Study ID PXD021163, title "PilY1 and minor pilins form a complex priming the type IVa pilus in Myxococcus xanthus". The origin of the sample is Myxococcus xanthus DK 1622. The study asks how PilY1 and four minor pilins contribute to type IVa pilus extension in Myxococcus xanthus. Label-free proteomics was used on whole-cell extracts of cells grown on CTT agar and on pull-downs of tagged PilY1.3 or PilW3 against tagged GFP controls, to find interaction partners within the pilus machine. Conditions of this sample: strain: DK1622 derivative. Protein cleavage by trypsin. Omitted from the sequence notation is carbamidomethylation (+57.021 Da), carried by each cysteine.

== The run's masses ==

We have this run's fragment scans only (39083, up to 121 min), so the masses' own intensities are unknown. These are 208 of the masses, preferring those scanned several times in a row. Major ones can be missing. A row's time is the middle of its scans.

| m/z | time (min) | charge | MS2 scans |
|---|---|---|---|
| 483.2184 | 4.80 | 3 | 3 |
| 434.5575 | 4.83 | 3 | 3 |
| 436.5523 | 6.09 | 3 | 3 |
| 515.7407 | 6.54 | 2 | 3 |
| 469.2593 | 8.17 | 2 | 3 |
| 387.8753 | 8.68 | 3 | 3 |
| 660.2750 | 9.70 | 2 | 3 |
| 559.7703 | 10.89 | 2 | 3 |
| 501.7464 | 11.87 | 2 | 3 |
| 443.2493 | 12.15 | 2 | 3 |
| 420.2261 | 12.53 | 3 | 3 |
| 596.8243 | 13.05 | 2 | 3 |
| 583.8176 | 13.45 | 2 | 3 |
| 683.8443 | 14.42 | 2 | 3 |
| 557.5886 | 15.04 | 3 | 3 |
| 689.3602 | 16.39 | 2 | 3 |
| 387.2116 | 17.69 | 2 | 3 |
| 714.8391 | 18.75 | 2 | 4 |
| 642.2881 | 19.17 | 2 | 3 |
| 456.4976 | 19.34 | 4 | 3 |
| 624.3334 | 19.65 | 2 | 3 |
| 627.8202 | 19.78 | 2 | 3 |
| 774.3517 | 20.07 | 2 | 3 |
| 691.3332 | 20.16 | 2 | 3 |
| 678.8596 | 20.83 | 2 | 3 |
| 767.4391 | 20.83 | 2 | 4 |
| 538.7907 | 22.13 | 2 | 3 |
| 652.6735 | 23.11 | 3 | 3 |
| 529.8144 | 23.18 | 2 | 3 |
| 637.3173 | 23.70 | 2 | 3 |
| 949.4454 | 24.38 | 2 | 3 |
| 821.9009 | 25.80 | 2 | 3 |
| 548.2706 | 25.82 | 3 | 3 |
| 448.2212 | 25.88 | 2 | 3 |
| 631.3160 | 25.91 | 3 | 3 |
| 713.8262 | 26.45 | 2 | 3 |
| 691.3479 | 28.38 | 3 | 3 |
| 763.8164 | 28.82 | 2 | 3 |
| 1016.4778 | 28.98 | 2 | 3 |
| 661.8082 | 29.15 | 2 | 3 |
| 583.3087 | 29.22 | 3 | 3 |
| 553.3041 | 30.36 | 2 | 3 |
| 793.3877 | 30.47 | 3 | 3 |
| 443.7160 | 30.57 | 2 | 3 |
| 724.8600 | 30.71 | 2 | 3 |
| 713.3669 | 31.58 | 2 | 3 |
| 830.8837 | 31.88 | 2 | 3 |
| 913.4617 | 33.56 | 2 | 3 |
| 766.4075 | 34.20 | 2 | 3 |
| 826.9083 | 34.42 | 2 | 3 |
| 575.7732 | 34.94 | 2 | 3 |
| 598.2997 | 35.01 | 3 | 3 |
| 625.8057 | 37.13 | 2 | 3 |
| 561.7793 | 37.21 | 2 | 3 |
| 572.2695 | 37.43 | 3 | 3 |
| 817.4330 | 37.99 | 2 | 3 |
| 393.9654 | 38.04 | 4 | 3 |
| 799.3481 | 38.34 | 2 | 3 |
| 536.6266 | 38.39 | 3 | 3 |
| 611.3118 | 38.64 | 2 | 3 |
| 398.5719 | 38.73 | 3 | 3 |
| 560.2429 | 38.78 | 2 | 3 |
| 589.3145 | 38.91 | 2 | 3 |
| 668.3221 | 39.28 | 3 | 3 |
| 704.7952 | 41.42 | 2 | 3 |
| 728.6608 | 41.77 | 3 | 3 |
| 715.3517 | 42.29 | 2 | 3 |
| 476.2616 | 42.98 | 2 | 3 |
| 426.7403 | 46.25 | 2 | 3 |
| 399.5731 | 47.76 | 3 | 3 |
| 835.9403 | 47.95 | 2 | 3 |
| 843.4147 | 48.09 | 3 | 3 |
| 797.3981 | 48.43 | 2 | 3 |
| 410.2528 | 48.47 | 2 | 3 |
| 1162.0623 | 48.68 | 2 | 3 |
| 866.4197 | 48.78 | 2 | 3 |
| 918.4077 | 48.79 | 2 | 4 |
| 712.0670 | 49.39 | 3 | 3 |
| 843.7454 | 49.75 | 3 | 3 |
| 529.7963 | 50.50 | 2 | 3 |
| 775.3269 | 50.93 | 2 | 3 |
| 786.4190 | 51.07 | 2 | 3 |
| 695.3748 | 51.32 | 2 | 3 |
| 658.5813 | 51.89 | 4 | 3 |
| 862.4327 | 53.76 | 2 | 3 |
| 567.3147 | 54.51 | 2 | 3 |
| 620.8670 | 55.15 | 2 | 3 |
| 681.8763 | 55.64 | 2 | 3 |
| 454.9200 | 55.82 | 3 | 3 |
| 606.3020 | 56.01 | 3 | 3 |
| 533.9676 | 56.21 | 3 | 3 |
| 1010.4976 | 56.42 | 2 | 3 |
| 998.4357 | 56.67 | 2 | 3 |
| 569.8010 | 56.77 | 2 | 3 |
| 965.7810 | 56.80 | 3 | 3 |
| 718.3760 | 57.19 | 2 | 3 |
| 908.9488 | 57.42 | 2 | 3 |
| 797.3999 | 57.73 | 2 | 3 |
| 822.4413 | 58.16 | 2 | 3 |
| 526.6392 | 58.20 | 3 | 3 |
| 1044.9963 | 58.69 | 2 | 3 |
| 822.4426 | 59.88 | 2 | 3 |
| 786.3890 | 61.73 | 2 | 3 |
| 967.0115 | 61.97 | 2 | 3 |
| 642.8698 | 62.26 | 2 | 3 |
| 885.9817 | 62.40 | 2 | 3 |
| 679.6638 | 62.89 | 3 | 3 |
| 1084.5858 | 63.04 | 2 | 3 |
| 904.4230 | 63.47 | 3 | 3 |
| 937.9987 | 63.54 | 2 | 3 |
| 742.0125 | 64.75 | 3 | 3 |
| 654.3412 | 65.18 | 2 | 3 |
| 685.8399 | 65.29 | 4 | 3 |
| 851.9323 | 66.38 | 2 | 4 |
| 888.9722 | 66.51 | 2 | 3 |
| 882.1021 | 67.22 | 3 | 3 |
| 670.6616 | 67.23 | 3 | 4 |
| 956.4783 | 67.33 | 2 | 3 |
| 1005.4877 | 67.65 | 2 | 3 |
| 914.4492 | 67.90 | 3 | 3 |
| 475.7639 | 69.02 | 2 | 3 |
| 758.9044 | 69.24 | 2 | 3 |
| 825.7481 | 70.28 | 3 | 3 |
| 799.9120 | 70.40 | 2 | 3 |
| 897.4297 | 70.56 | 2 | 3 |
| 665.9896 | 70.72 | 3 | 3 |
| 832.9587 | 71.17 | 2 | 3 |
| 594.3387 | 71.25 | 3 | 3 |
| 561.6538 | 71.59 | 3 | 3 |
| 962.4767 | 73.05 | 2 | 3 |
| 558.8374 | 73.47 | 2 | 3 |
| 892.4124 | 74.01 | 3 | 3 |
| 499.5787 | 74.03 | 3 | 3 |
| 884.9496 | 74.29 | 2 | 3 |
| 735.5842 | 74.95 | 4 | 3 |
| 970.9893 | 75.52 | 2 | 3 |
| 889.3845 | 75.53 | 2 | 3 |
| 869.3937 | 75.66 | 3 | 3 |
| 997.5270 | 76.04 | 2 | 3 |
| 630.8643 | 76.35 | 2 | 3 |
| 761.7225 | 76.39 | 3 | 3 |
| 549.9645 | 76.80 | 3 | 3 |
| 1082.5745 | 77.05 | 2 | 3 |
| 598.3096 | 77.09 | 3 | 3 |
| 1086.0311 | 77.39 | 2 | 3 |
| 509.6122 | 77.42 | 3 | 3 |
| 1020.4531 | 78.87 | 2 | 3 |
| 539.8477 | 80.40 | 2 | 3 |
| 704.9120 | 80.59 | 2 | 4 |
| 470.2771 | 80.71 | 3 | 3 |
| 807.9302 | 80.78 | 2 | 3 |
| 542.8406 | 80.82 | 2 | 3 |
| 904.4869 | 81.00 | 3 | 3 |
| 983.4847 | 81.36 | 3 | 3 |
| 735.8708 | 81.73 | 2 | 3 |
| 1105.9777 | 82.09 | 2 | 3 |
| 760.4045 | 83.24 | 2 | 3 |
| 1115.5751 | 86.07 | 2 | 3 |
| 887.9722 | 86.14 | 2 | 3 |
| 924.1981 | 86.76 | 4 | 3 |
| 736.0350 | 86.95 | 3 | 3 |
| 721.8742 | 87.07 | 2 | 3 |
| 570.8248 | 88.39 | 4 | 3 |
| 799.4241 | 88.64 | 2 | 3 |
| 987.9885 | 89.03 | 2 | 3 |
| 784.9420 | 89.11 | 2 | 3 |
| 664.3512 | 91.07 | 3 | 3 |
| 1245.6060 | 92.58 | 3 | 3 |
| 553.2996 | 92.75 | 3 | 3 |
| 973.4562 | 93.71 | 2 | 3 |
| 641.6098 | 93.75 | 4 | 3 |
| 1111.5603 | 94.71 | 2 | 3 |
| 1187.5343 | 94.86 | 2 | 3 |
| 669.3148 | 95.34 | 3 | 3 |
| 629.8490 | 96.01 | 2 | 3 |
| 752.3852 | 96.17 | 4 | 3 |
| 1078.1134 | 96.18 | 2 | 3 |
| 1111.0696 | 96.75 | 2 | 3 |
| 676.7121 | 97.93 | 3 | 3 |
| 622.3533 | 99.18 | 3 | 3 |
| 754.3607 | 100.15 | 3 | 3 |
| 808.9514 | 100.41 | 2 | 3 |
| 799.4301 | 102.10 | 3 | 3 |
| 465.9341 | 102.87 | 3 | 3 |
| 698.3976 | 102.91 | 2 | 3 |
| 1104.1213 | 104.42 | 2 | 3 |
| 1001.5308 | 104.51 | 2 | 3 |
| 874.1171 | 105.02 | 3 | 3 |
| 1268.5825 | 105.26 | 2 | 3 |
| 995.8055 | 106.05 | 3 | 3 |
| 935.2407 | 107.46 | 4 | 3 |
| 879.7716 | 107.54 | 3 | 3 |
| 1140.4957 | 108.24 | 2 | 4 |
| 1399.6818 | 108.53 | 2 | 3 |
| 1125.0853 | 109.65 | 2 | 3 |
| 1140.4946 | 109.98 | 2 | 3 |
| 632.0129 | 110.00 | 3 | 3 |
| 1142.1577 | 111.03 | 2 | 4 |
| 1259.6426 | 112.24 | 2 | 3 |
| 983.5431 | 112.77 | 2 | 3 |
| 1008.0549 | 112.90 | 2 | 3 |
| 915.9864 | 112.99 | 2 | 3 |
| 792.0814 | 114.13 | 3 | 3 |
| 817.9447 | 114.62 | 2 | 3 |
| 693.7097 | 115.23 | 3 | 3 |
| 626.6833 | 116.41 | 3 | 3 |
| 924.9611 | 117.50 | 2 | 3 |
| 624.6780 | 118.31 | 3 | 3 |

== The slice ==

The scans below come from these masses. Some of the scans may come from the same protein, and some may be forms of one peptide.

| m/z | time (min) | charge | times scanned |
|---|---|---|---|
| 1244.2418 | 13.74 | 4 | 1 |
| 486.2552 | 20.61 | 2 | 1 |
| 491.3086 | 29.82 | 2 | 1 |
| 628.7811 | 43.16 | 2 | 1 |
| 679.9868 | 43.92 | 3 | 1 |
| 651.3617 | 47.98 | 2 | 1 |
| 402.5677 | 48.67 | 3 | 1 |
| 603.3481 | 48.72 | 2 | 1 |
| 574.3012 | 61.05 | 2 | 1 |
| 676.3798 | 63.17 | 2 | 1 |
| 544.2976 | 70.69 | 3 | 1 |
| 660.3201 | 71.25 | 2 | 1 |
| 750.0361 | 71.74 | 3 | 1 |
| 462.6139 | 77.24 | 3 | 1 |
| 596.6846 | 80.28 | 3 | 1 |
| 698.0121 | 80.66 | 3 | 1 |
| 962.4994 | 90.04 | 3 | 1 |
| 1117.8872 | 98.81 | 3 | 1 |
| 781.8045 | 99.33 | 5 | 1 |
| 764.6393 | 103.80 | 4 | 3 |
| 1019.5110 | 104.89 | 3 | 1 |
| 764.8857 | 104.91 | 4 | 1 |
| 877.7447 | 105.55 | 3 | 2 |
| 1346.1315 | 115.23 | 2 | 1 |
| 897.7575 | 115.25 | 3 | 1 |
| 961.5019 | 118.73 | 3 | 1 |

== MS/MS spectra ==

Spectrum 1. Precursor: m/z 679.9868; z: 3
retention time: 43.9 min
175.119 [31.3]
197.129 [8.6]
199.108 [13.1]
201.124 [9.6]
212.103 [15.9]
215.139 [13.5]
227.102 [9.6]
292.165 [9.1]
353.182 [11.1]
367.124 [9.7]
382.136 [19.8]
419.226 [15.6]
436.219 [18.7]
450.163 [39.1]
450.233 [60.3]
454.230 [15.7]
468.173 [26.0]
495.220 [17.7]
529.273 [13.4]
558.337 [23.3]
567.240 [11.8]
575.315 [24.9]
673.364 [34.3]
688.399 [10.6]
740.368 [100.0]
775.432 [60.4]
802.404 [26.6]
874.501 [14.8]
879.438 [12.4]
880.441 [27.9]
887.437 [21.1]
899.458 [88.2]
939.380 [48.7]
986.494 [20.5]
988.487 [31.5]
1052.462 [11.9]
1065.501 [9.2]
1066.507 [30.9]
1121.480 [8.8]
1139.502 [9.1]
Interpretation: DEHLGQSGDLSPEDAQALR
Probability correct: 99%
Protein: tRNA (Guanosine-2'-O-)-methyltransferase (MXAN_1472, Q1DC94)
Peaks accounted for: 899.458 -> y(8), 450.233 -> y(8)^2, 939.380 -> b(9), 673.364 -> y(6), 175.119 -> y(1), 802.404 -> y(7), 558.337 -> y(5), 986.494 -> y(9), 382.136 -> b(3), 495.220 -> b(4), 199.108 -> int(PE-CO), 1052.462 -> b(10), 227.102 -> int(PE), 201.124 -> int(LS), 1139.502 -> b(11), 1121.480 -> b(11)-H2O

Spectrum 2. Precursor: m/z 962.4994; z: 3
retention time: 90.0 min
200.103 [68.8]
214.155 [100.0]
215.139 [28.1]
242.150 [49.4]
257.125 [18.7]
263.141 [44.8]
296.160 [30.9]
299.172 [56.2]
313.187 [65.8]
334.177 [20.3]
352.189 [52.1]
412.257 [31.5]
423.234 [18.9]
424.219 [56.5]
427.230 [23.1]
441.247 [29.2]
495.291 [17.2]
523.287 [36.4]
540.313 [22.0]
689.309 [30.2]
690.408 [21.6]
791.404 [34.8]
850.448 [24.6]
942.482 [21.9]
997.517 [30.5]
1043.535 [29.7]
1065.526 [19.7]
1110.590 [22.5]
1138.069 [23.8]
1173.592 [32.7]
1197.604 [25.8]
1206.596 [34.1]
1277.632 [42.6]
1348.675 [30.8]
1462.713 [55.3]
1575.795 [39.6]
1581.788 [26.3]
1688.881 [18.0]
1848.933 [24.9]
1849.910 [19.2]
Interpretation: QIAQVAGAQGLCIINAAYTHDTSLLEK
Probability correct: 99%
Protein: ATPase, histidine kinase-, DNA gyrase B-, and HSP90-like domain protein (MXAN_1393, Q1DCH3)
Peaks accounted for: 214.155 -> a(2), 200.103 -> int(AQ), 313.187 -> b(3), 424.219 -> b(4)-NH3, 299.172 -> int(AQV), 1462.713 -> y(13), 242.150 -> b(2), 1277.632 -> y(11), 1575.795 -> y(14), 523.287 -> b(5)-NH3, 1206.596 -> y(10), 1173.592 -> y(22)^2, 412.257 -> int(IAQV), 296.160 -> b(3)-NH3, 1348.675 -> y(12), 1043.535 -> y(9), 441.247 -> b(4), 1197.604 -> b(12), 1848.933 -> y(16), 850.448 -> b(9)-NH3, 1138.069 -> y(21)^2, 540.313 -> b(5), 942.482 -> y(8), 690.408 -> y(6), 1065.526 -> y(19)-NH3^2, 423.234 -> b(4)-H2O, 257.125 -> int(GAQ), 1688.881 -> y(15)

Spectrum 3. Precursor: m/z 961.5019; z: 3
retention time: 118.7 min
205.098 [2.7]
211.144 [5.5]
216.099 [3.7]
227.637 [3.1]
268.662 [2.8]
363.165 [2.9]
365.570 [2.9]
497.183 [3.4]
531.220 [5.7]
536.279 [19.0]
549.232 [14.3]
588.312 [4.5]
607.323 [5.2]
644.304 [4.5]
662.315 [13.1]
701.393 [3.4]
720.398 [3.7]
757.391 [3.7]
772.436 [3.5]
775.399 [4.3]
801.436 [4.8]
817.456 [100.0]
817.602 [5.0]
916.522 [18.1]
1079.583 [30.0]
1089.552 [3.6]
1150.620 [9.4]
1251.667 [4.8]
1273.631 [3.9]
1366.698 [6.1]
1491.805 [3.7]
Interpretation: DAFGSAIITNVGSLGLDTAYVPLAPYTR
Probability correct: 90%
Protein: 2-oxo acid dehydrogenase acyltransferase catalytic domain protein (MXAN_3454, Q1D6S2)
Peaks accounted for: 817.456 -> y(7), 1079.583 -> y(9), 536.279 -> y(4), 916.522 -> y(8), 549.232 -> b(6), 662.315 -> b(7), 1150.620 -> y(10), 1366.698 -> y(12), 531.220 -> b(6)-H2O, 211.144 -> int(PL), 607.323 -> y(5), 1251.667 -> y(11), 644.304 -> b(7)-H2O, 775.399 -> b(8), 216.099 -> int(TN), 757.391 -> b(8)-H2O, 720.398 -> y(6), 1089.552 -> b(11), 363.165 -> int(AFGS), 205.098 -> int(FG)

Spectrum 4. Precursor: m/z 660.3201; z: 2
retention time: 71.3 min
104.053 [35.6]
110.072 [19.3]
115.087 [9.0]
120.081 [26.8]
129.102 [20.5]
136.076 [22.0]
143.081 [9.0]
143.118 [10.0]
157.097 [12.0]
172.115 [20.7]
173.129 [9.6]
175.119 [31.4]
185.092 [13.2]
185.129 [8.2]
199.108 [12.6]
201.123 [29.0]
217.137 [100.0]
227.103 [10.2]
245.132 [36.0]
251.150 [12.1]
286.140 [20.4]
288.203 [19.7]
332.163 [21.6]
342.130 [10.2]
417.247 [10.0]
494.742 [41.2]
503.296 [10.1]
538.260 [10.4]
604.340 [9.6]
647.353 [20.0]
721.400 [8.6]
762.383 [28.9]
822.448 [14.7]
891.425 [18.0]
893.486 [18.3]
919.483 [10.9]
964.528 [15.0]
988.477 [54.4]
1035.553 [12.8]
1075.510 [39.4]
Interpretation: MLSPEDMVELR
Probability correct: 99%
Protein: histidine kinase (MXAN_0612, Q1DEP3)
Peaks accounted for: 217.137 -> a(2), 988.477 -> y(8), 494.742 -> y(8)^2, 1075.510 -> y(9), 245.132 -> b(2), 104.053 -> Imm-M, 175.119 -> y(1), 201.123 -> int(LS), 762.383 -> y(6), 332.163 -> b(3), 647.353 -> y(5), 288.203 -> y(2), 891.425 -> y(7), 185.092 -> int(SP), 199.108 -> int(PE-CO), 157.097 -> int(SP-CO), 538.260 -> y(9)^2, 342.130 -> int(PED), 227.103 -> int(PE), 417.247 -> y(3), 173.129 -> int(LS-CO)
Probable co-eluting peptide: DGLAAATAFVSAAR/2 at m/z 660.85, with 286.140 -> b(3), 503.296 -> y(5), 721.400 -> y(7), 822.448 -> y(8), 893.486 -> y(9), 964.528 -> y(10), 1035.553 -> y(11)

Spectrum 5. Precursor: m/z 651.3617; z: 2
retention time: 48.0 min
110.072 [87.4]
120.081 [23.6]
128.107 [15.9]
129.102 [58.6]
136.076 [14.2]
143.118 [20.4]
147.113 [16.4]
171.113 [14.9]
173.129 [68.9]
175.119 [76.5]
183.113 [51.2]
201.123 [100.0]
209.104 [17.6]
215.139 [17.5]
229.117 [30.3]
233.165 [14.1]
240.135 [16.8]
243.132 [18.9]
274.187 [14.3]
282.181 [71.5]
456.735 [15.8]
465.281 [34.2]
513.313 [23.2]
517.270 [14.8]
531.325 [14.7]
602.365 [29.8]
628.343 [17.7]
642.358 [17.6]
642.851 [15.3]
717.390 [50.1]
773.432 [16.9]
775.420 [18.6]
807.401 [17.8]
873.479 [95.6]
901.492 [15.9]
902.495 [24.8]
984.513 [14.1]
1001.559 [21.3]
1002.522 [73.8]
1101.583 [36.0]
Interpretation: GSLDRLETAIAR
Probability correct: 40%
Not ruled out: GSLDRLETALAR (40%)
Protein: Methylmalonate-semialdehyde dehydrogenase (mmsA, Q1DG19), if the peptide is right
Peaks accounted for under the best match: 175.119 -> y(1), 465.281 -> y(8)^2, 513.313 -> y(5)-H2O, 642.358 -> b(6), 240.135 -> b(3)-H2O, 642.851 -> p-NH3^2, 531.325 -> y(5)

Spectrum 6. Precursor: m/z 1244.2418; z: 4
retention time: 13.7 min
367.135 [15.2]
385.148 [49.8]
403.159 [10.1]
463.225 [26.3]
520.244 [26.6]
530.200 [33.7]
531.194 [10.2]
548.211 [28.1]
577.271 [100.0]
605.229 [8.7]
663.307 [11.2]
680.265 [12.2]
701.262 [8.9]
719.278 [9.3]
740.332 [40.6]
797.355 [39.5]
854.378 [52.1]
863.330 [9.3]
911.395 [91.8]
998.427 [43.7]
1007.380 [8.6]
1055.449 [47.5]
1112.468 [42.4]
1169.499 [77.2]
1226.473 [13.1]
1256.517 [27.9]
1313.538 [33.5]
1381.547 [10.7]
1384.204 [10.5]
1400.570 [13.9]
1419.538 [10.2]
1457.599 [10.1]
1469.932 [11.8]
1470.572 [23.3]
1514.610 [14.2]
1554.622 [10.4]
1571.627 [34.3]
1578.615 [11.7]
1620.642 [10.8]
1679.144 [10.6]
Interpretation: not identified

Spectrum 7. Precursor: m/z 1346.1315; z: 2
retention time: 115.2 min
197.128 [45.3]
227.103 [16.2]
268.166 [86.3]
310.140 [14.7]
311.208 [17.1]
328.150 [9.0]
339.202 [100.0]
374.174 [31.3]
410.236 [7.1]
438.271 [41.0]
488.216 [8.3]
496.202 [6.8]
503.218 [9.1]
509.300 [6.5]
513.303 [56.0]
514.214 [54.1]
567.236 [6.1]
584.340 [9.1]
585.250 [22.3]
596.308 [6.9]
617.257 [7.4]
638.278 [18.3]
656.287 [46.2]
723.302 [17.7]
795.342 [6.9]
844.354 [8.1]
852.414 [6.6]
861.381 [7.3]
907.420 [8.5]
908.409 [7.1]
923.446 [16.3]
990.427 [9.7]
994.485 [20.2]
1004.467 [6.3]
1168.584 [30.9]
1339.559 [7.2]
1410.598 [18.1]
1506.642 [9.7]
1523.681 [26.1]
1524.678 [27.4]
Interpretation: EMLENPFESFDALPETADAAPVAAVG
Probability correct: 90%
Protein: 2-oxo acid dehydrogenase acyltransferase catalytic domain protein (MXAN_3454, Q1D6S2)
Peaks accounted for: 339.202 -> int(AAPV), 268.166 -> int(APV), 513.303 -> y(6), 514.214 -> int(PETAD), 438.271 -> int(PVAAV), 374.174 -> b(3), 1168.584 -> y(13), 1524.678 -> b(13) M+1, 1523.681 -> b(13), 585.250 -> int(PETADA), 1410.598 -> b(12), 723.302 -> int(PFESFD), 310.140 -> int(PET-H2O), 1506.642 -> b(13)-NH3, 990.427 -> b(8), 503.218 -> b(4), 584.340 -> y(7), 328.150 -> int(PET), 488.216 -> int(MLEN), 844.354 -> b(7)-NH3, 617.257 -> b(5), 861.381 -> b(7), 1339.559 -> b(11)

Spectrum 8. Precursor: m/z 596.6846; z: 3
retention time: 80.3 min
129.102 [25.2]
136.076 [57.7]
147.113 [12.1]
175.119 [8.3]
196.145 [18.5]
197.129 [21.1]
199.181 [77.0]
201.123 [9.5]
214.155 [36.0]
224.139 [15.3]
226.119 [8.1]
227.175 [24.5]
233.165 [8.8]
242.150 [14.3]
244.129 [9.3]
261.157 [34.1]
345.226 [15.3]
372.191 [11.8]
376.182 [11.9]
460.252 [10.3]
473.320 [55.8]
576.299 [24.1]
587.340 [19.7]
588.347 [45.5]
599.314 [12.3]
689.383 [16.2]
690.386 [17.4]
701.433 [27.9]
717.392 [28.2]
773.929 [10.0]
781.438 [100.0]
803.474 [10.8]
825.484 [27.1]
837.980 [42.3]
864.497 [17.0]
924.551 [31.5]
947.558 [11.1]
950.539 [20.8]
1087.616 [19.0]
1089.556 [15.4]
Interpretation: LLAERIEVYLDGLRK
Probability correct: 99%
Protein: Dps family protein (MXAN_1562, Q1DC09)
Peaks accounted for: 781.438 -> y(13)^2, 199.181 -> a(2), 136.076 -> Imm-Y, 473.320 -> y(4), 588.347 -> y(5), 837.980 -> y(14)^2, 924.551 -> b(8), 701.433 -> y(6), 825.484 -> b(7), 129.102 -> y(1)-H2O, 227.175 -> b(2), 1087.616 -> b(9), 864.497 -> y(7), 147.113 -> y(1)

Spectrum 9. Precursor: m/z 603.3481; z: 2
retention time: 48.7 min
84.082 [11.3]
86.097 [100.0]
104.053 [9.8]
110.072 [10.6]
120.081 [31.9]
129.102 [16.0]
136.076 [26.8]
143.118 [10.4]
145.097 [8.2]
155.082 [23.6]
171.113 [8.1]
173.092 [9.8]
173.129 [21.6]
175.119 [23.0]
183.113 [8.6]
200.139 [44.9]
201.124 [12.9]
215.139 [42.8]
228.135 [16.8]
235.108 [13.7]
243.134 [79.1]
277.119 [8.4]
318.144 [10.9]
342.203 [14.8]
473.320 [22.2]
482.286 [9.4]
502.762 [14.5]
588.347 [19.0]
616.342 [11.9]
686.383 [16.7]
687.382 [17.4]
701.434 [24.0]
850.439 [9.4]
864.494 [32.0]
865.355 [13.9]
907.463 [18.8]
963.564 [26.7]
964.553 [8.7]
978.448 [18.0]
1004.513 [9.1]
Relative to scan 8, this peptide measures about 582.35 Da lighter. The peaks in common include scan 8's y(4), y(5), y(6) and y(7). Moved by the same mass: that scan's b(7) to 243.134 (b(2) here), b(8) to 342.203 (b(3) here).
Interpretation: IEVYLDGLRK
Probability correct: 99%
Protein: Dps family protein (MXAN_1562, Q1DC09)
Peaks accounted for: 86.097 -> Imm-L/I, 243.134 -> b(2), 215.139 -> a(2), 864.494 -> y(7), 136.076 -> Imm-Y, 963.564 -> y(8), 701.434 -> y(6), 473.320 -> y(4), 588.347 -> y(5), 129.102 -> y(1)-H2O, 342.203 -> b(3), 84.082 -> Imm-K-NH3, 143.118 -> int(GL-CO), 482.286 -> y(8)^2, 171.113 -> int(GL)

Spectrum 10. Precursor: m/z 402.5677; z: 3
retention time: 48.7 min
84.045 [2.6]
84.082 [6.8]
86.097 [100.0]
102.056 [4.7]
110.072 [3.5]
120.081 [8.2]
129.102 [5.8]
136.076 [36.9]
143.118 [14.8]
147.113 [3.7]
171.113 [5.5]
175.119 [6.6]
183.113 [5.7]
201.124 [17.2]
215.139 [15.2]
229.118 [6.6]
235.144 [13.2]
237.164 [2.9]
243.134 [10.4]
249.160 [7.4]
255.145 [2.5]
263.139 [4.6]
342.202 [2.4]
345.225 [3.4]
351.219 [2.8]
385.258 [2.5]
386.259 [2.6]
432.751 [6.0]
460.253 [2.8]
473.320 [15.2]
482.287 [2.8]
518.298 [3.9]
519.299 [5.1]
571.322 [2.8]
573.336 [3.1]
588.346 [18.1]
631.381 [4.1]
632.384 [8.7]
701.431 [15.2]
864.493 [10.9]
Same neutral mass as scan 9, in a different charge state and at about the same time. The peaks in common include scan 9's b(2), b(3), y(4), y(5), y(6), y(7) and y(8)^2.
Interpretation: IEVYLDGLRK
Probability correct: 99%
Protein: Dps family protein (MXAN_1562, Q1DC09)
Peaks accounted for: 86.097 -> Imm-L/I, 136.076 -> Imm-Y, 588.346 -> y(5), 201.124 -> int(EV-CO), 215.139 -> a(2), 473.320 -> y(4), 701.431 -> y(6), 143.118 -> int(GL-CO), 235.144 -> int(VY-CO), 864.493 -> y(7), 243.134 -> b(2), 84.082 -> Imm-K-NH3, 229.118 -> int(EV), 432.751 -> y(7)^2, 129.102 -> y(1)-H2O, 171.113 -> int(GL), 102.056 -> Imm-E, 263.139 -> int(VY), 147.113 -> y(1), 237.164 -> y(4)^2, 571.322 -> y(5)-NH3, 351.219 -> y(6)^2, 482.287 -> y(8)^2, 84.045 -> Imm-E-H2O, 342.202 -> b(3)

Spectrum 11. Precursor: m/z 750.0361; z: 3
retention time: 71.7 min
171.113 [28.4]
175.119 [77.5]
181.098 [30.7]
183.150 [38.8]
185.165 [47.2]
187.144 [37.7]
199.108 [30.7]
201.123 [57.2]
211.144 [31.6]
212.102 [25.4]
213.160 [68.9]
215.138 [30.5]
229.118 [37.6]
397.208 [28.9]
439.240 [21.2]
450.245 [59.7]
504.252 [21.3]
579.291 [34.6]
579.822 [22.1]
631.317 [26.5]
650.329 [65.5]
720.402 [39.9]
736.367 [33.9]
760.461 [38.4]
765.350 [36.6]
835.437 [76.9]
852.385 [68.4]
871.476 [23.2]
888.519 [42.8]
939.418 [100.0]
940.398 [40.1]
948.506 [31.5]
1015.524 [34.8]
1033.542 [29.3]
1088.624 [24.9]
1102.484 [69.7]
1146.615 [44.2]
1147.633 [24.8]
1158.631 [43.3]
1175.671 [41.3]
Interpretation: KFYPAEVPTLYSSDAEGAFR
Probability correct: 99%
Protein: ATPase, histidine kinase-, DNA gyrase B-, and HSP90-like domain protein (MXAN_1393, Q1DCH3)
Peaks accounted for: 939.418 -> y(9), 175.119 -> y(1), 835.437 -> b(7), 1102.484 -> y(10), 852.385 -> y(8), 650.329 -> y(6), 450.245 -> y(4), 201.123 -> int(EV-CO), 1146.615 -> b(10), 187.144 -> int(TL-CO), 229.118 -> int(EV), 765.350 -> y(7), 1015.524 -> b(9)-H2O, 579.291 -> y(5), 736.367 -> b(6), 181.098 -> int(PT-H2O), 199.108 -> int(PT), 215.138 -> int(TL), 1033.542 -> b(9), 397.208 -> int(PAEV), 171.113 -> int(PT-CO), 439.240 -> b(3)

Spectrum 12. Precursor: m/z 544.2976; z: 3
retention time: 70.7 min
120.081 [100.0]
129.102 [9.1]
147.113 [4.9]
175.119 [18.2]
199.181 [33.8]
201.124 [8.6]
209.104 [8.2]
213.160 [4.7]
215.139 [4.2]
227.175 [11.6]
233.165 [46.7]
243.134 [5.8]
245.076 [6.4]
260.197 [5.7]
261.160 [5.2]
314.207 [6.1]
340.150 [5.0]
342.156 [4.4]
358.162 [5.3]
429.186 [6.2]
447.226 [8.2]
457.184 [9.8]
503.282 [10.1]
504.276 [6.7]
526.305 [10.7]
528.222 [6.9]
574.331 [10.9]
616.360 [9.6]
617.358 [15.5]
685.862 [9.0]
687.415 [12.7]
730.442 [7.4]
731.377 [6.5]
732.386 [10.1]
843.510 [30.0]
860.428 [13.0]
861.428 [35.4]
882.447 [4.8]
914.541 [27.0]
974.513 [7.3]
Interpretation: FIDGFHAGVLANTLR
Probability correct: 99%
Protein: 2-oxo acid dehydrogenase acyltransferase catalytic domain protein (MXAN_3454, Q1D6S2)
Peaks accounted for: 120.081 -> Imm-F, 233.165 -> a(2), 843.510 -> y(8), 914.541 -> y(9), 175.119 -> y(1), 687.415 -> y(6), 574.331 -> y(5), 526.305 -> y(10)^2, 457.184 -> int(DGFH), 685.862 -> y(13)^2, 209.104 -> int(HA), 261.160 -> b(2), 213.160 -> int(VL), 342.156 -> int(GFH), 215.139 -> int(TL)

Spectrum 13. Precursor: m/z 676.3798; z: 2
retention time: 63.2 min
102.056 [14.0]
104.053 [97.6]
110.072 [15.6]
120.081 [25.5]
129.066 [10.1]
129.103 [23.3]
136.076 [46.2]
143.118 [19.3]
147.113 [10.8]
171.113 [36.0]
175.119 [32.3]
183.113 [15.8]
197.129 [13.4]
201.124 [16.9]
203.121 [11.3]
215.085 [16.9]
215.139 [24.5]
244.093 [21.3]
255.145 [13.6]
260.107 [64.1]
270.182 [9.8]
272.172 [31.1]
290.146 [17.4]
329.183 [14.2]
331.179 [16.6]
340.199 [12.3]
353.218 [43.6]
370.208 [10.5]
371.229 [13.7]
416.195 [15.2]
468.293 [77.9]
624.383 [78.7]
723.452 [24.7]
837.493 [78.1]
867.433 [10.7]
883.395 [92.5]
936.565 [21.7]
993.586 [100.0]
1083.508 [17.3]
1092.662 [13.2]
Interpretation: AGMVGVNVGVPVPR
Probability correct: 99%
Protein: Methylmalonate-semialdehyde dehydrogenase (mmsA, Q1DG19)
Peaks accounted for: 993.586 -> y(10), 104.053 -> Imm-M, 624.383 -> y(6), 837.493 -> y(8), 468.293 -> y(4), 260.107 -> b(3), 353.218 -> int(VGVP), 175.119 -> y(1), 272.172 -> y(2), 723.452 -> y(7), 936.565 -> y(9), 416.195 -> b(5), 255.145 -> y(2)-NH3, 197.129 -> int(VP), 1092.662 -> y(11), 867.433 -> b(10)-NH3, 370.208 -> int(VGVN), 129.066 -> b(2)

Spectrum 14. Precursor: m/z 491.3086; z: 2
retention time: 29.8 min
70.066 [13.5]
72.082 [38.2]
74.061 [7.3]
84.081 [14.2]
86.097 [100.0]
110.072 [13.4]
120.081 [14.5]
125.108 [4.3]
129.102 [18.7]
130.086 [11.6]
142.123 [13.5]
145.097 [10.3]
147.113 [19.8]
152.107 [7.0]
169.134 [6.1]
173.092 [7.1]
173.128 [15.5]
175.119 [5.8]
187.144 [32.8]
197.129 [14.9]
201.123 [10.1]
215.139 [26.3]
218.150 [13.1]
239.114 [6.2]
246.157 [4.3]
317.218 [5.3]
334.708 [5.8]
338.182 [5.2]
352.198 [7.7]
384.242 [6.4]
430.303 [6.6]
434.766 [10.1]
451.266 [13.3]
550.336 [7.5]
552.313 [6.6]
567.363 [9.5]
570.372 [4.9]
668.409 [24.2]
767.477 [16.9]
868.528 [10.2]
Interpretation: LTVTHLVAK
Probability correct: 99%
Protein: 2-oxo acid dehydrogenase acyltransferase catalytic domain protein (MXAN_3454, Q1D6S2)
Peaks accounted for: 86.097 -> Imm-L/I, 72.082 -> Imm-V, 187.144 -> a(2), 215.139 -> b(2), 668.409 -> y(6), 147.113 -> y(1), 129.102 -> y(1)-H2O, 767.477 -> y(7), 197.129 -> b(2)-H2O, 84.081 -> Imm-K-NH3, 110.072 -> Imm-H, 451.266 -> int(VTHL), 218.150 -> y(2), 130.086 -> y(1)-NH3, 868.528 -> y(8), 201.123 -> y(2)-NH3, 434.766 -> y(8)^2, 567.363 -> y(5), 352.198 -> int(THL), 550.336 -> y(5)-NH3, 74.061 -> Imm-T, 552.313 -> b(5), 430.303 -> y(4), 384.242 -> y(7)^2, 239.114 -> int(TH), 334.708 -> y(6)^2, 317.218 -> y(3), 338.182 -> int(VTH)

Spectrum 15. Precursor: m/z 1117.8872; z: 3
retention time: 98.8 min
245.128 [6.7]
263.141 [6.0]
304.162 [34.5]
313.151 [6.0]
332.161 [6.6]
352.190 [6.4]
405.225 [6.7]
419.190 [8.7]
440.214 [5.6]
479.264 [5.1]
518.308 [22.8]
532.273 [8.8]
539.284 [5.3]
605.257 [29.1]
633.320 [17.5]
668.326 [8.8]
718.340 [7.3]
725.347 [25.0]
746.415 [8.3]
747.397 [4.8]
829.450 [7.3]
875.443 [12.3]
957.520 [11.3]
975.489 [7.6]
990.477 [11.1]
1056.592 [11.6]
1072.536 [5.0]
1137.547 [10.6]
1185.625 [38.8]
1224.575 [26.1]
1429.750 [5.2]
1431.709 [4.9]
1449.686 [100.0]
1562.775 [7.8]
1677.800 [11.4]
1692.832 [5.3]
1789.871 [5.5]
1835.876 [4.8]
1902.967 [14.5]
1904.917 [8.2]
Interpretation: LPHAVPDVQVEPFSSADLPQSFDELTLDER
Probability correct: 99%
Protein: ATPase, histidine kinase-, DNA gyrase B-, and HSP90-like domain protein (MXAN_1393, Q1DCH3)
Peaks accounted for: 1449.686 -> y(12), 1185.625 -> b(11), 304.162 -> y(2), 605.257 -> int(PFSSAD), 1224.575 -> y(10), 725.347 -> y(12)^2, 518.308 -> b(5), 633.320 -> y(5), 1902.967 -> b(18), 875.443 -> y(7), 1056.592 -> b(10), 1677.800 -> y(14), 957.520 -> b(9), 990.477 -> y(8), 1137.547 -> y(9), 532.273 -> y(4), 668.326 -> int(PDVQVE), 419.190 -> y(3), 746.415 -> y(6), 1904.917 -> y(17)-H2O, 1562.775 -> y(13), 829.450 -> b(8), 245.128 -> int(PF), 405.225 -> int(PHAV), 332.161 -> int(PFS), 313.151 -> int(PQS), 440.214 -> int(PDVQ), 1789.871 -> b(17), 539.284 -> int(PDVQV), 1429.750 -> b(13), 479.264 -> b(9)^2, 1835.876 -> y(16)

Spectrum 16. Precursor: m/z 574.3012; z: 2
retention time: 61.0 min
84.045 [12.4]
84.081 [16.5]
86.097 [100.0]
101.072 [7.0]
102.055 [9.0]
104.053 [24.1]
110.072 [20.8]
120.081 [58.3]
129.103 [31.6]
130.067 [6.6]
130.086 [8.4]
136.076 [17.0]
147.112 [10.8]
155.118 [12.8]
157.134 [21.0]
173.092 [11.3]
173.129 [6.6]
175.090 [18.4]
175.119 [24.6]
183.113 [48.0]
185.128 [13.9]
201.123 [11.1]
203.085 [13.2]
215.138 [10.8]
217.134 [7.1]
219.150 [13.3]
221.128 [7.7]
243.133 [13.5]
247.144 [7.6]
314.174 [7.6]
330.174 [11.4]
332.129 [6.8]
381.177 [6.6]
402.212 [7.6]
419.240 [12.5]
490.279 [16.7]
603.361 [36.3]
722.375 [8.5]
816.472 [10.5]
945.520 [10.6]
Interpretation: MAENVLAPFR
Probability correct: 99%
Protein: ATPase, histidine kinase-, DNA gyrase B-, and HSP90-like domain protein (MXAN_1393, Q1DCH3)
Peaks accounted for: 86.097 -> Imm-L/I, 120.081 -> Imm-F, 603.361 -> y(5), 175.119 -> y(1), 104.053 -> Imm-M, 157.134 -> int(LA-CO), 175.090 -> a(2), 490.279 -> y(4), 185.128 -> int(LA), 203.085 -> b(2), 419.240 -> y(3), 84.045 -> Imm-E-H2O, 945.520 -> y(8), 816.472 -> y(7), 102.055 -> Imm-E, 402.212 -> y(3)-NH3, 332.129 -> b(3)

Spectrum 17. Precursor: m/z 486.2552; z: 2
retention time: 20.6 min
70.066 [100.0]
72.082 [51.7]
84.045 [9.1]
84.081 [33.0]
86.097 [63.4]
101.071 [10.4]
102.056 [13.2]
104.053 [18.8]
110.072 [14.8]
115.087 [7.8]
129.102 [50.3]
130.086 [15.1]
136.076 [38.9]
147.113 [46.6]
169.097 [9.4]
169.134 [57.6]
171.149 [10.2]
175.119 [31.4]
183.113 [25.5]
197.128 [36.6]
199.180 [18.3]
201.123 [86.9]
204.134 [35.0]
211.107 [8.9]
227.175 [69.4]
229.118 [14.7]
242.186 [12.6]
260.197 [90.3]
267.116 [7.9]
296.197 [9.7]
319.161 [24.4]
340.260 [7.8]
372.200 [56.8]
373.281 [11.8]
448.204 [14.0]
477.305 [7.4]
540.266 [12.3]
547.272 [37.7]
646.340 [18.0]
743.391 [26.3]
Interpretation: EVPVVEDGK
Probability correct: 99%
Protein: 2-oxo acid dehydrogenase acyltransferase catalytic domain protein (MXAN_3454, Q1D6S2)
Peaks accounted for: 70.066 -> Imm-P, 201.123 -> a(2), 169.134 -> int(VP-CO), 372.200 -> y(7)^2, 72.082 -> Imm-V, 129.102 -> y(1)-H2O, 147.113 -> y(1), 547.272 -> y(5), 197.128 -> int(VP), 204.134 -> y(2), 84.081 -> Imm-K-NH3, 743.391 -> y(7), 319.161 -> y(3), 646.340 -> y(6), 130.086 -> y(1)-NH3, 229.118 -> b(2), 448.204 -> y(4), 102.056 -> a(1), 540.266 -> int(PVVED), 296.197 -> int(VPV), 84.045 -> Imm-E-H2O, 211.107 -> b(2)-H2O

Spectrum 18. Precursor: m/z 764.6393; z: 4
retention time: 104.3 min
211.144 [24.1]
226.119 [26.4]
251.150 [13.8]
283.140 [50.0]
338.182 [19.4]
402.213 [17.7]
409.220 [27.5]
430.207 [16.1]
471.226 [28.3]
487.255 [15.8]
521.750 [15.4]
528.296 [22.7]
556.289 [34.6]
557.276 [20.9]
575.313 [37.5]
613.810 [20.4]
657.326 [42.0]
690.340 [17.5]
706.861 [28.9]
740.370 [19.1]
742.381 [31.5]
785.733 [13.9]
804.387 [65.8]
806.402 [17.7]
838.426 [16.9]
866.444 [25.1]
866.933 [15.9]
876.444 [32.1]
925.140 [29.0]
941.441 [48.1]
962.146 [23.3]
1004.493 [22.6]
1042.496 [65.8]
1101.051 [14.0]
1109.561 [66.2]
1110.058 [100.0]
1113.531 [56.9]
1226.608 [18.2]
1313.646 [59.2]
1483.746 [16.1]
Interpretation: GPQFASLHPLFETFAVSLATHNDSIAER
Probability correct: 99%
Protein: Dps family protein (MXAN_1562, Q1DC09)
Peaks accounted for: 1110.058 -> y(20)^2 M+1, 1109.561 -> y(20)^2, 804.387 -> y(7), 1042.496 -> y(9), 1313.646 -> y(12), 1113.531 -> y(10), 283.140 -> b(3), 941.441 -> y(8), 657.326 -> y(12)^2, 575.313 -> y(5), 742.381 -> y(14)^2, 925.140 -> y(25)^3, 706.861 -> y(13)^2, 471.226 -> y(8)^2, 409.220 -> int(ASLH), 226.119 -> int(PQ), 866.444 -> y(16)^2, 211.144 -> int(PL), 1004.493 -> y(18)^2, 557.276 -> y(10)^2, 613.810 -> y(11)^2, 338.182 -> int(SLH), 1226.608 -> y(11), 402.213 -> a(4), 690.340 -> y(6), 838.426 -> b(8), 1483.746 -> y(14), 430.207 -> b(4), 487.255 -> int(PLFE), 521.750 -> y(9)^2, 1101.051 -> y(20)-NH3^2, 785.733 -> y(21)^3, 251.150 -> int(LH)

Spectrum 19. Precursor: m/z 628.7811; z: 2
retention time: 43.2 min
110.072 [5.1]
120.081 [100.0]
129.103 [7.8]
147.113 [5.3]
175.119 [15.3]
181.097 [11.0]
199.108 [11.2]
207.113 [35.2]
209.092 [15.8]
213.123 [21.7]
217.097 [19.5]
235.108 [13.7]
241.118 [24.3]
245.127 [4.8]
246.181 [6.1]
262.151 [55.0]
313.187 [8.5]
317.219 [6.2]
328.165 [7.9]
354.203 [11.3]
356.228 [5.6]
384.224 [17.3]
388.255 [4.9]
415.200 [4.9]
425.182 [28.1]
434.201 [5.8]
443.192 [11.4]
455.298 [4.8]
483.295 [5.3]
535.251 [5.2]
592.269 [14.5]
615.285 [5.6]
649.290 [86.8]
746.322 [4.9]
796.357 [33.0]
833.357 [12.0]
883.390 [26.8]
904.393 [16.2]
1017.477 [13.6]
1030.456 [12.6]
Interpretation: EPFSFGGTGDSR
Probability correct: 99%
Protein: Methylmalonate-semialdehyde dehydrogenase (mmsA, Q1DG19)
Peaks accounted for: 120.081 -> Imm-F, 649.290 -> y(7), 262.151 -> y(2), 207.113 -> int(FS-CO), 796.357 -> y(8), 883.390 -> y(9), 217.097 -> int(FS-H2O), 209.092 -> b(2)-H2O, 175.119 -> y(1), 592.269 -> y(6), 235.108 -> int(FS), 1030.456 -> y(10), 443.192 -> b(4)-H2O, 199.108 -> a(2), 434.201 -> y(4), 535.251 -> y(5), 245.127 -> y(2)-NH3

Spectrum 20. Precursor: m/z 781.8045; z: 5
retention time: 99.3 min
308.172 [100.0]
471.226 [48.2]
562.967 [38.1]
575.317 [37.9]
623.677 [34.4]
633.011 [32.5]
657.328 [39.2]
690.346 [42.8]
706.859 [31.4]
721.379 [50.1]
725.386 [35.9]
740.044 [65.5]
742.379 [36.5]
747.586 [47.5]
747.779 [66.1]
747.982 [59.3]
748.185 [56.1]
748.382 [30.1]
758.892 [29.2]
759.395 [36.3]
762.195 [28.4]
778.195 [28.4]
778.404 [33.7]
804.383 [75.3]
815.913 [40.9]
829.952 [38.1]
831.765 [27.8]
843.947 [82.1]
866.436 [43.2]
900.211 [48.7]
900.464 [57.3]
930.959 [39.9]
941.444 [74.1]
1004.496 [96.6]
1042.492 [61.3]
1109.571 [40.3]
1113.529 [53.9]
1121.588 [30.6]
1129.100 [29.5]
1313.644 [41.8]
Interpretation: VAHWNIKGPQFASLHPLFETFAVSLATHNDSIAER as its M+1 isotope
Probability correct: 90%
Protein: Dps family protein (MXAN_1562, Q1DC09)
Peaks accounted for: 308.172 -> b(3), 1004.496 -> y(18)^2, 843.947 -> b(15)^2, 804.383 -> y(7), 941.444 -> y(8), 747.779 -> y(33)^5 M+1, 740.044 -> y(20)^3, 1042.492 -> y(9), 747.982 -> y(33)^5 M+2, 748.185 -> y(33)^5 M+3, 1113.529 -> y(10), 721.379 -> b(6), 471.226 -> y(8)^2, 747.586 -> y(33)^5, 866.436 -> y(16)^2, 690.346 -> y(6), 1313.644 -> y(12), 815.913 -> y(15)^2, 1109.571 -> y(20)^2, 930.959 -> y(17)^2, 657.328 -> y(12)^2, 562.967 -> b(15)^3, 575.317 -> y(5), 742.379 -> y(14)^2, 633.011 -> b(17)^3, 706.859 -> y(13)^2, 778.195 -> p-NH3^5

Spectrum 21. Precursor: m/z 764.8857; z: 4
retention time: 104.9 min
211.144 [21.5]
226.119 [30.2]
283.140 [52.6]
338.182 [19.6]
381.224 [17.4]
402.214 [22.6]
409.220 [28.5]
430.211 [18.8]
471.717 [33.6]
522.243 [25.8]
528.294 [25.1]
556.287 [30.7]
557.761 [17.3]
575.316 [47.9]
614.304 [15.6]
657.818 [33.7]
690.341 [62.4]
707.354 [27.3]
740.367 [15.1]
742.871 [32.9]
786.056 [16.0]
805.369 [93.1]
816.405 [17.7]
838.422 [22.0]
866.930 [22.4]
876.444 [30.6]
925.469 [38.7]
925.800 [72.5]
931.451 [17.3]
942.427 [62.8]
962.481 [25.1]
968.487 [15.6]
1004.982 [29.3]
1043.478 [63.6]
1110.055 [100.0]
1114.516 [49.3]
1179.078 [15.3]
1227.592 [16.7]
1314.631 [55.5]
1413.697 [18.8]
Against scan 18, this peptide measures about 0.99 Da heavier. Shared peaks include scan 18's b(3), b(4), b(8), y(5) and y(6). Shifted by that mass, divided by the ion's charge: that scan's y(7) to 805.369, y(8) to 942.427, y(8)^2 to 471.717, y(9) to 1043.478, y(9)^2 to 522.243.
Interpretation: GPQFASLHPLFETFAVSLATHN(deam)DSIAER
Probability correct: 99%
Protein: Dps family protein (MXAN_1562, Q1DC09)
Peaks accounted for: 1110.055 -> y(20)^2, 805.369 -> y(7), 925.800 -> y(25)^3 M+1, 1043.478 -> y(9), 942.427 -> y(8), 690.341 -> y(6), 1314.631 -> y(12), 283.140 -> b(3), 1114.516 -> y(10), 575.316 -> y(5), 925.469 -> y(25)^3, 657.818 -> y(12)^2, 471.717 -> y(8)^2, 742.871 -> y(14)^2, 876.444 -> y(24)^3, 226.119 -> int(PQ), 1004.982 -> y(18)^2, 409.220 -> int(ASLH), 707.354 -> y(13)^2, 522.243 -> y(9)^2, 402.214 -> a(4), 866.930 -> y(16)^2, 838.422 -> b(8), 211.144 -> int(PL), 338.182 -> int(SLH), 1413.697 -> y(13), 430.211 -> b(4), 816.405 -> y(15)^2, 557.761 -> y(10)^2, 931.451 -> y(17)^2, 1227.592 -> y(11), 786.056 -> y(21)^3, 614.304 -> y(11)^2, 740.367 -> y(20)^3

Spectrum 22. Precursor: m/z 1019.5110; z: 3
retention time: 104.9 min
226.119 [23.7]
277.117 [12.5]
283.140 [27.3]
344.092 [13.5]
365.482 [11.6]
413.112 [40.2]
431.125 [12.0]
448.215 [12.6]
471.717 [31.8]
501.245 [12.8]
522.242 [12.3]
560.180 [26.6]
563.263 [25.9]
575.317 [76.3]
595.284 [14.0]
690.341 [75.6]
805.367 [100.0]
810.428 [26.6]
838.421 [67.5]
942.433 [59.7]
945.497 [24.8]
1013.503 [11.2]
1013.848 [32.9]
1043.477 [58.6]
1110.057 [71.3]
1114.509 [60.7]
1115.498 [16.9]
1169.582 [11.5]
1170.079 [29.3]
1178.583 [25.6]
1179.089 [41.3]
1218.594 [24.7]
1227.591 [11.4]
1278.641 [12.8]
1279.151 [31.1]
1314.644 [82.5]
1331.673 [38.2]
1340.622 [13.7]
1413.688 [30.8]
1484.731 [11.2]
The same neutral mass as scan 21, at another charge and at about the same time. Shared peaks include scan 21's y(8)^2, y(9), y(9)^2, y(10), y(11), y(12), y(13) and y(20)^2.
Interpretation: GPQFASLHPLFETFAVSLATHN(deam)DSIAER
Probability correct: 99%
Protein: Dps family protein (MXAN_1562, Q1DC09)
Peaks accounted for: 805.367 -> y(7), 1314.644 -> y(12), 575.317 -> y(5), 690.341 -> y(6), 1110.057 -> y(20)^2, 838.421 -> b(8), 1114.509 -> y(10), 942.433 -> y(8), 1043.477 -> y(9), 1179.089 -> y(21)^2 M+1, 471.717 -> y(8)^2, 1279.151 -> y(23)^2 M+1, 1413.688 -> y(13), 1170.079 -> y(21)-NH3^2, 283.140 -> b(3), 810.428 -> a(8), 1178.583 -> y(21)^2, 226.119 -> int(PQ), 501.245 -> b(5), 1278.641 -> y(23)^2, 277.117 -> int(FE), 522.242 -> y(9)^2, 1169.582 -> y(21)-H2O^2, 1227.591 -> y(11), 1013.503 -> p-H2O^3, 1484.731 -> y(14)

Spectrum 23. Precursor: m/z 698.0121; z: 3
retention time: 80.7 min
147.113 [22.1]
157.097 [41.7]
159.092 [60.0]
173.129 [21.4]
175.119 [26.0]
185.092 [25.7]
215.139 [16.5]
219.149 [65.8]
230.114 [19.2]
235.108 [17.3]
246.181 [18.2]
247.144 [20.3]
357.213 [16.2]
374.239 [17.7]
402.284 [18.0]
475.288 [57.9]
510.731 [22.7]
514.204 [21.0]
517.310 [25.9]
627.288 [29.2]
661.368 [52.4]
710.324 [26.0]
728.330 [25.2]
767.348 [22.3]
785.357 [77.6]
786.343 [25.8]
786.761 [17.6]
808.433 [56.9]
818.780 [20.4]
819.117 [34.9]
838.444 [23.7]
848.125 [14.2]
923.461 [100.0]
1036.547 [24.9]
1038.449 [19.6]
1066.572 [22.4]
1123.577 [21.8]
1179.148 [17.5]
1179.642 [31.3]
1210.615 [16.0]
Interpretation: FGHGDITGPSSLDFWTQVK
Probability correct: 99%
Protein: Methylmalonate-semialdehyde dehydrogenase (mmsA, Q1DG19)
Peaks accounted for: 923.461 -> y(7), 785.357 -> b(8), 159.092 -> Imm-W, 475.288 -> y(4), 808.433 -> y(6), 661.368 -> y(5), 157.097 -> int(PS-CO), 627.288 -> b(6), 710.324 -> b(7)-H2O, 185.092 -> int(PS), 728.330 -> b(7), 1036.547 -> y(8), 767.348 -> b(8)-H2O, 147.113 -> y(1), 1123.577 -> y(9), 514.204 -> b(5), 230.114 -> int(TQ), 246.181 -> y(2), 374.239 -> y(3), 215.139 -> int(IT), 357.213 -> y(3)-NH3, 1210.615 -> y(10)

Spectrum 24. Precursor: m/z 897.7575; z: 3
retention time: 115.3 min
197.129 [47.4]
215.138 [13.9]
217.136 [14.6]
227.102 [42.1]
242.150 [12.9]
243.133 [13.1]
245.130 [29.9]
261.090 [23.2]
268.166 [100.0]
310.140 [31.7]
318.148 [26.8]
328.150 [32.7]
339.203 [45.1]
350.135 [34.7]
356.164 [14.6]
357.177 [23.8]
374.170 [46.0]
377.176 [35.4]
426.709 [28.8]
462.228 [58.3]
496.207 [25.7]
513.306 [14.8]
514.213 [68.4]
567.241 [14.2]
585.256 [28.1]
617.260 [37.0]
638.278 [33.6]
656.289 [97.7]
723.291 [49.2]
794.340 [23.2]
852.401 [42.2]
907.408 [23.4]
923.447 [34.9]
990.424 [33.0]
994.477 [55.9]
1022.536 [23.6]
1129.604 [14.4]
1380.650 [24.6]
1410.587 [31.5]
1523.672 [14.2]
The same neutral mass as scan 7, in a different charge state and at about the same time. Recurring here: scan 7's b(5), b(8), b(12), b(13) and y(6).
Interpretation: EMLENPFESFDALPETADAAPVAAVG
Probability correct: 90%
Protein: 2-oxo acid dehydrogenase acyltransferase catalytic domain protein (MXAN_3454, Q1D6S2)
Peaks accounted for: 617.260 -> b(5), 990.424 -> b(8), 1410.587 -> b(12), 261.090 -> b(2), 513.306 -> y(6), 356.164 -> b(3)-H2O, 1523.672 -> b(13)

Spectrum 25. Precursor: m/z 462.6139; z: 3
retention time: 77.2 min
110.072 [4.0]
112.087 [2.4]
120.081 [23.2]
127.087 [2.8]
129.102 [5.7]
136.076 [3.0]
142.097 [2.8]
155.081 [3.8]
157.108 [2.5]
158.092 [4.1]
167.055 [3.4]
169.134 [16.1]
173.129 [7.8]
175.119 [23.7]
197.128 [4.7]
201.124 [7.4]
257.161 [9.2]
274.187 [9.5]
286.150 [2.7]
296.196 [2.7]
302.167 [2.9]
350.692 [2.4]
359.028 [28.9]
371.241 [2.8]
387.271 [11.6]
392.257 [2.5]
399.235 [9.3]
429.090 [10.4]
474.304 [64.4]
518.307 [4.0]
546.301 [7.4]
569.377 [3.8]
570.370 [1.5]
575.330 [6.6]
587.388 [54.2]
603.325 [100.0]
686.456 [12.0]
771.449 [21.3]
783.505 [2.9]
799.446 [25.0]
Interpretation: RELFGPVLSIVR
Probability correct: 99%
Protein: Methylmalonate-semialdehyde dehydrogenase (mmsA, Q1DG19)
Peaks accounted for: 603.325 -> b(5), 474.304 -> y(4), 587.388 -> y(5), 799.446 -> b(7), 175.119 -> y(1), 120.081 -> Imm-F, 771.449 -> a(7), 169.134 -> int(PV-CO), 686.456 -> y(6), 387.271 -> y(3), 274.187 -> y(2), 399.235 -> b(3), 257.161 -> y(2)-NH3, 173.129 -> int(LS-CO), 546.301 -> b(4), 201.124 -> int(LS), 575.330 -> a(5), 197.128 -> int(PV), 158.092 -> y(1)-NH3, 518.307 -> a(4), 155.081 -> int(GP), 569.377 -> y(5)-H2O, 302.167 -> b(5)^2, 783.505 -> y(7), 371.241 -> a(3), 127.087 -> int(GP-CO), 286.150 -> b(2), 392.257 -> y(7)^2, 157.108 -> y(1)-H2O, 350.692 -> b(6)^2, 112.087 -> Imm-R-NH3

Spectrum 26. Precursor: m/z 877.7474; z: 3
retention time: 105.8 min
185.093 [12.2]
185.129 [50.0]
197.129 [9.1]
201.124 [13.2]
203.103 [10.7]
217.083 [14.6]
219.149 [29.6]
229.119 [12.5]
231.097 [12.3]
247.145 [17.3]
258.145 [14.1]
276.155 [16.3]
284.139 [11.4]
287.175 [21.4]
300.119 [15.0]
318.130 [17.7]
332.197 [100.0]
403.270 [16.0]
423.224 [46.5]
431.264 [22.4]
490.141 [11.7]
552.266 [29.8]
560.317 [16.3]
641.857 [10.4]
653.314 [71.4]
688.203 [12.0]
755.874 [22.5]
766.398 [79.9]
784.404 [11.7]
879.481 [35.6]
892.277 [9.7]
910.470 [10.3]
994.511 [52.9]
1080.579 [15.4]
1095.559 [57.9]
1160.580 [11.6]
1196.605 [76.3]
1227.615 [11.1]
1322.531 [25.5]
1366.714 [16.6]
Interpretation: ALFVEN(deam)GDSDSEGLTTDIITEFEK
Probability correct: 80%
Protein: Dps family protein (MXAN_1562, Q1DC09), if the peptide is right
Peaks accounted for: 332.197 -> b(3), 766.398 -> y(6), 1196.605 -> y(10), 653.314 -> y(5), 1095.559 -> y(9), 994.511 -> y(8), 185.129 -> b(2), 423.224 -> y(3), 879.481 -> y(7), 552.266 -> y(4), 219.149 -> int(FV-CO), 1322.531 -> b(13), 431.264 -> b(4), 318.130 -> int(TTD), 247.145 -> int(FV), 1366.714 -> y(12), 276.155 -> y(2), 403.270 -> a(4), 300.119 -> int(TTD-H2O), 217.083 -> int(SE), 258.145 -> y(2)-H2O, 201.124 -> int(VE-CO), 229.119 -> int(VE), 231.097 -> int(TE), 185.093 -> int(TT-H2O), 203.103 -> int(TT)

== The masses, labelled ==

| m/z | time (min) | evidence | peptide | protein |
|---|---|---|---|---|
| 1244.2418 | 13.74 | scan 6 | unknown | - |
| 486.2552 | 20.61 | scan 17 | EVPVVEDGK | 2-oxo acid dehydrogenase acyltransferase catalytic domain protein (Q1D6S2) |
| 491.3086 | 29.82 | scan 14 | LTVTHLVAK | 2-oxo acid dehydrogenase acyltransferase catalytic domain protein (Q1D6S2) |
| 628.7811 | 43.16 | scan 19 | EPFSFGGTGDSR | mmsA |
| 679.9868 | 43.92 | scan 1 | DEHLGQSGDLSPEDAQALR | tRNA (Guanosine-2'-O-)-methyltransferase (Q1DC94) |
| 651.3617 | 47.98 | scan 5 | GSLDRLETAIAR (only a guess) | mmsA, if the peptide is right |
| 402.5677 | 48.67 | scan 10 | IEVYLDGLRK | Dps family protein (Q1DC09) |
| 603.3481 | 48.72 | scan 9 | IEVYLDGLRK | Dps family protein (Q1DC09) |
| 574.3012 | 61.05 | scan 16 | MAENVLAPFR | ATPase, histidine kinase-, DNA gyrase B-, and HSP90-like domain protein (Q1DCH3) |
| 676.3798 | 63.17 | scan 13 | AGMVGVNVGVPVPR | mmsA |
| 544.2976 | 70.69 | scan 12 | FIDGFHAGVLANTLR | 2-oxo acid dehydrogenase acyltransferase catalytic domain protein (Q1D6S2) |
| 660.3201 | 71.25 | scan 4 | MLSPEDMVELR | histidine kinase (Q1DEP3) |
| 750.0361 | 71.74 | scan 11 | KFYPAEVPTLYSSDAEGAFR | ATPase, histidine kinase-, DNA gyrase B-, and HSP90-like domain protein (Q1DCH3) |
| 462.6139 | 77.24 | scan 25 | RELFGPVLSIVR | mmsA |
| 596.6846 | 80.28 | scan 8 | LLAERIEVYLDGLRK | Dps family protein (Q1DC09) |
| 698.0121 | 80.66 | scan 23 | FGHGDITGPSSLDFWTQVK | mmsA |
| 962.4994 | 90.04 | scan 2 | QIAQVAGAQGLCIINAAYTHDTSLLEK | ATPase, histidine kinase-, DNA gyrase B-, and HSP90-like domain protein (Q1DCH3) |
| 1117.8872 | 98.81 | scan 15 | LPHAVPDVQVEPFSSADLPQSFDELTLDER | ATPase, histidine kinase-, DNA gyrase B-, and HSP90-like domain protein (Q1DCH3) |
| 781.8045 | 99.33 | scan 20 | VAHWNIKGPQFASLHPLFETFAVSLATHNDSIAER as its M+1 isotope | Dps family protein (Q1DC09) |
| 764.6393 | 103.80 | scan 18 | GPQFASLHPLFETFAVSLATHNDSIAER | Dps family protein (Q1DC09) |
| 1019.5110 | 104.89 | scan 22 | GPQFASLHPLFETFAVSLATHN(deam)DSIAER | Dps family protein (Q1DC09) |
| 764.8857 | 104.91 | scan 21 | GPQFASLHPLFETFAVSLATHN(deam)DSIAER | Dps family protein (Q1DC09) |
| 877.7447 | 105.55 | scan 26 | ALFVEN(deam)GDSDSEGLTTDIITEFEK (uncertain) | Dps family protein (Q1DC09), if the peptide is right |
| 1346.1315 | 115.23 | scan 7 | EMLENPFESFDALPETADAAPVAAVG | 2-oxo acid dehydrogenase acyltransferase catalytic domain protein (Q1D6S2) |
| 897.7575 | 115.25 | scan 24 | EMLENPFESFDALPETADAAPVAAVG | 2-oxo acid dehydrogenase acyltransferase catalytic domain protein (Q1D6S2) |
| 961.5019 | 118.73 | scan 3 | DAFGSAIITNVGSLGLDTAYVPLAPYTR | 2-oxo acid dehydrogenase acyltransferase catalytic domain protein (Q1D6S2) |

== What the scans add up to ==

- Scans 2, 11, 15 and 16: 4 peptides of ATPase, histidine kinase-, DNA gyrase B-, and HSP90-like domain protein (MXAN_1393, Q1DCH3). These scans cover residues 406-462, 471-480 and 487-506 of its 618 residues.
- Scans 3, 7, 12, 14, 17 and 24: 5 peptides of 2-oxo acid dehydrogenase acyltransferase catalytic domain protein (MXAN_3454, Q1D6S2). These scans cover residues 57-65, 184-211, 223-231 and 248-288 of its 288 residues.
- Scans 8, 9, 10, 18, 20, 21 and 22: 4 peptides of Dps family protein (MXAN_1562, Q1DC09). These scans cover residues 36-70 and 107-121 of its 158 residues. Scan 26 may belong here too.
- Scans 13, 19, 23 and 25: 4 peptides of Methylmalonate-semialdehyde dehydrogenase (mmsA, Q1DG19). These scans cover residues 384-395 and 434-478 of its 494 residues. Scan 5 may belong here too.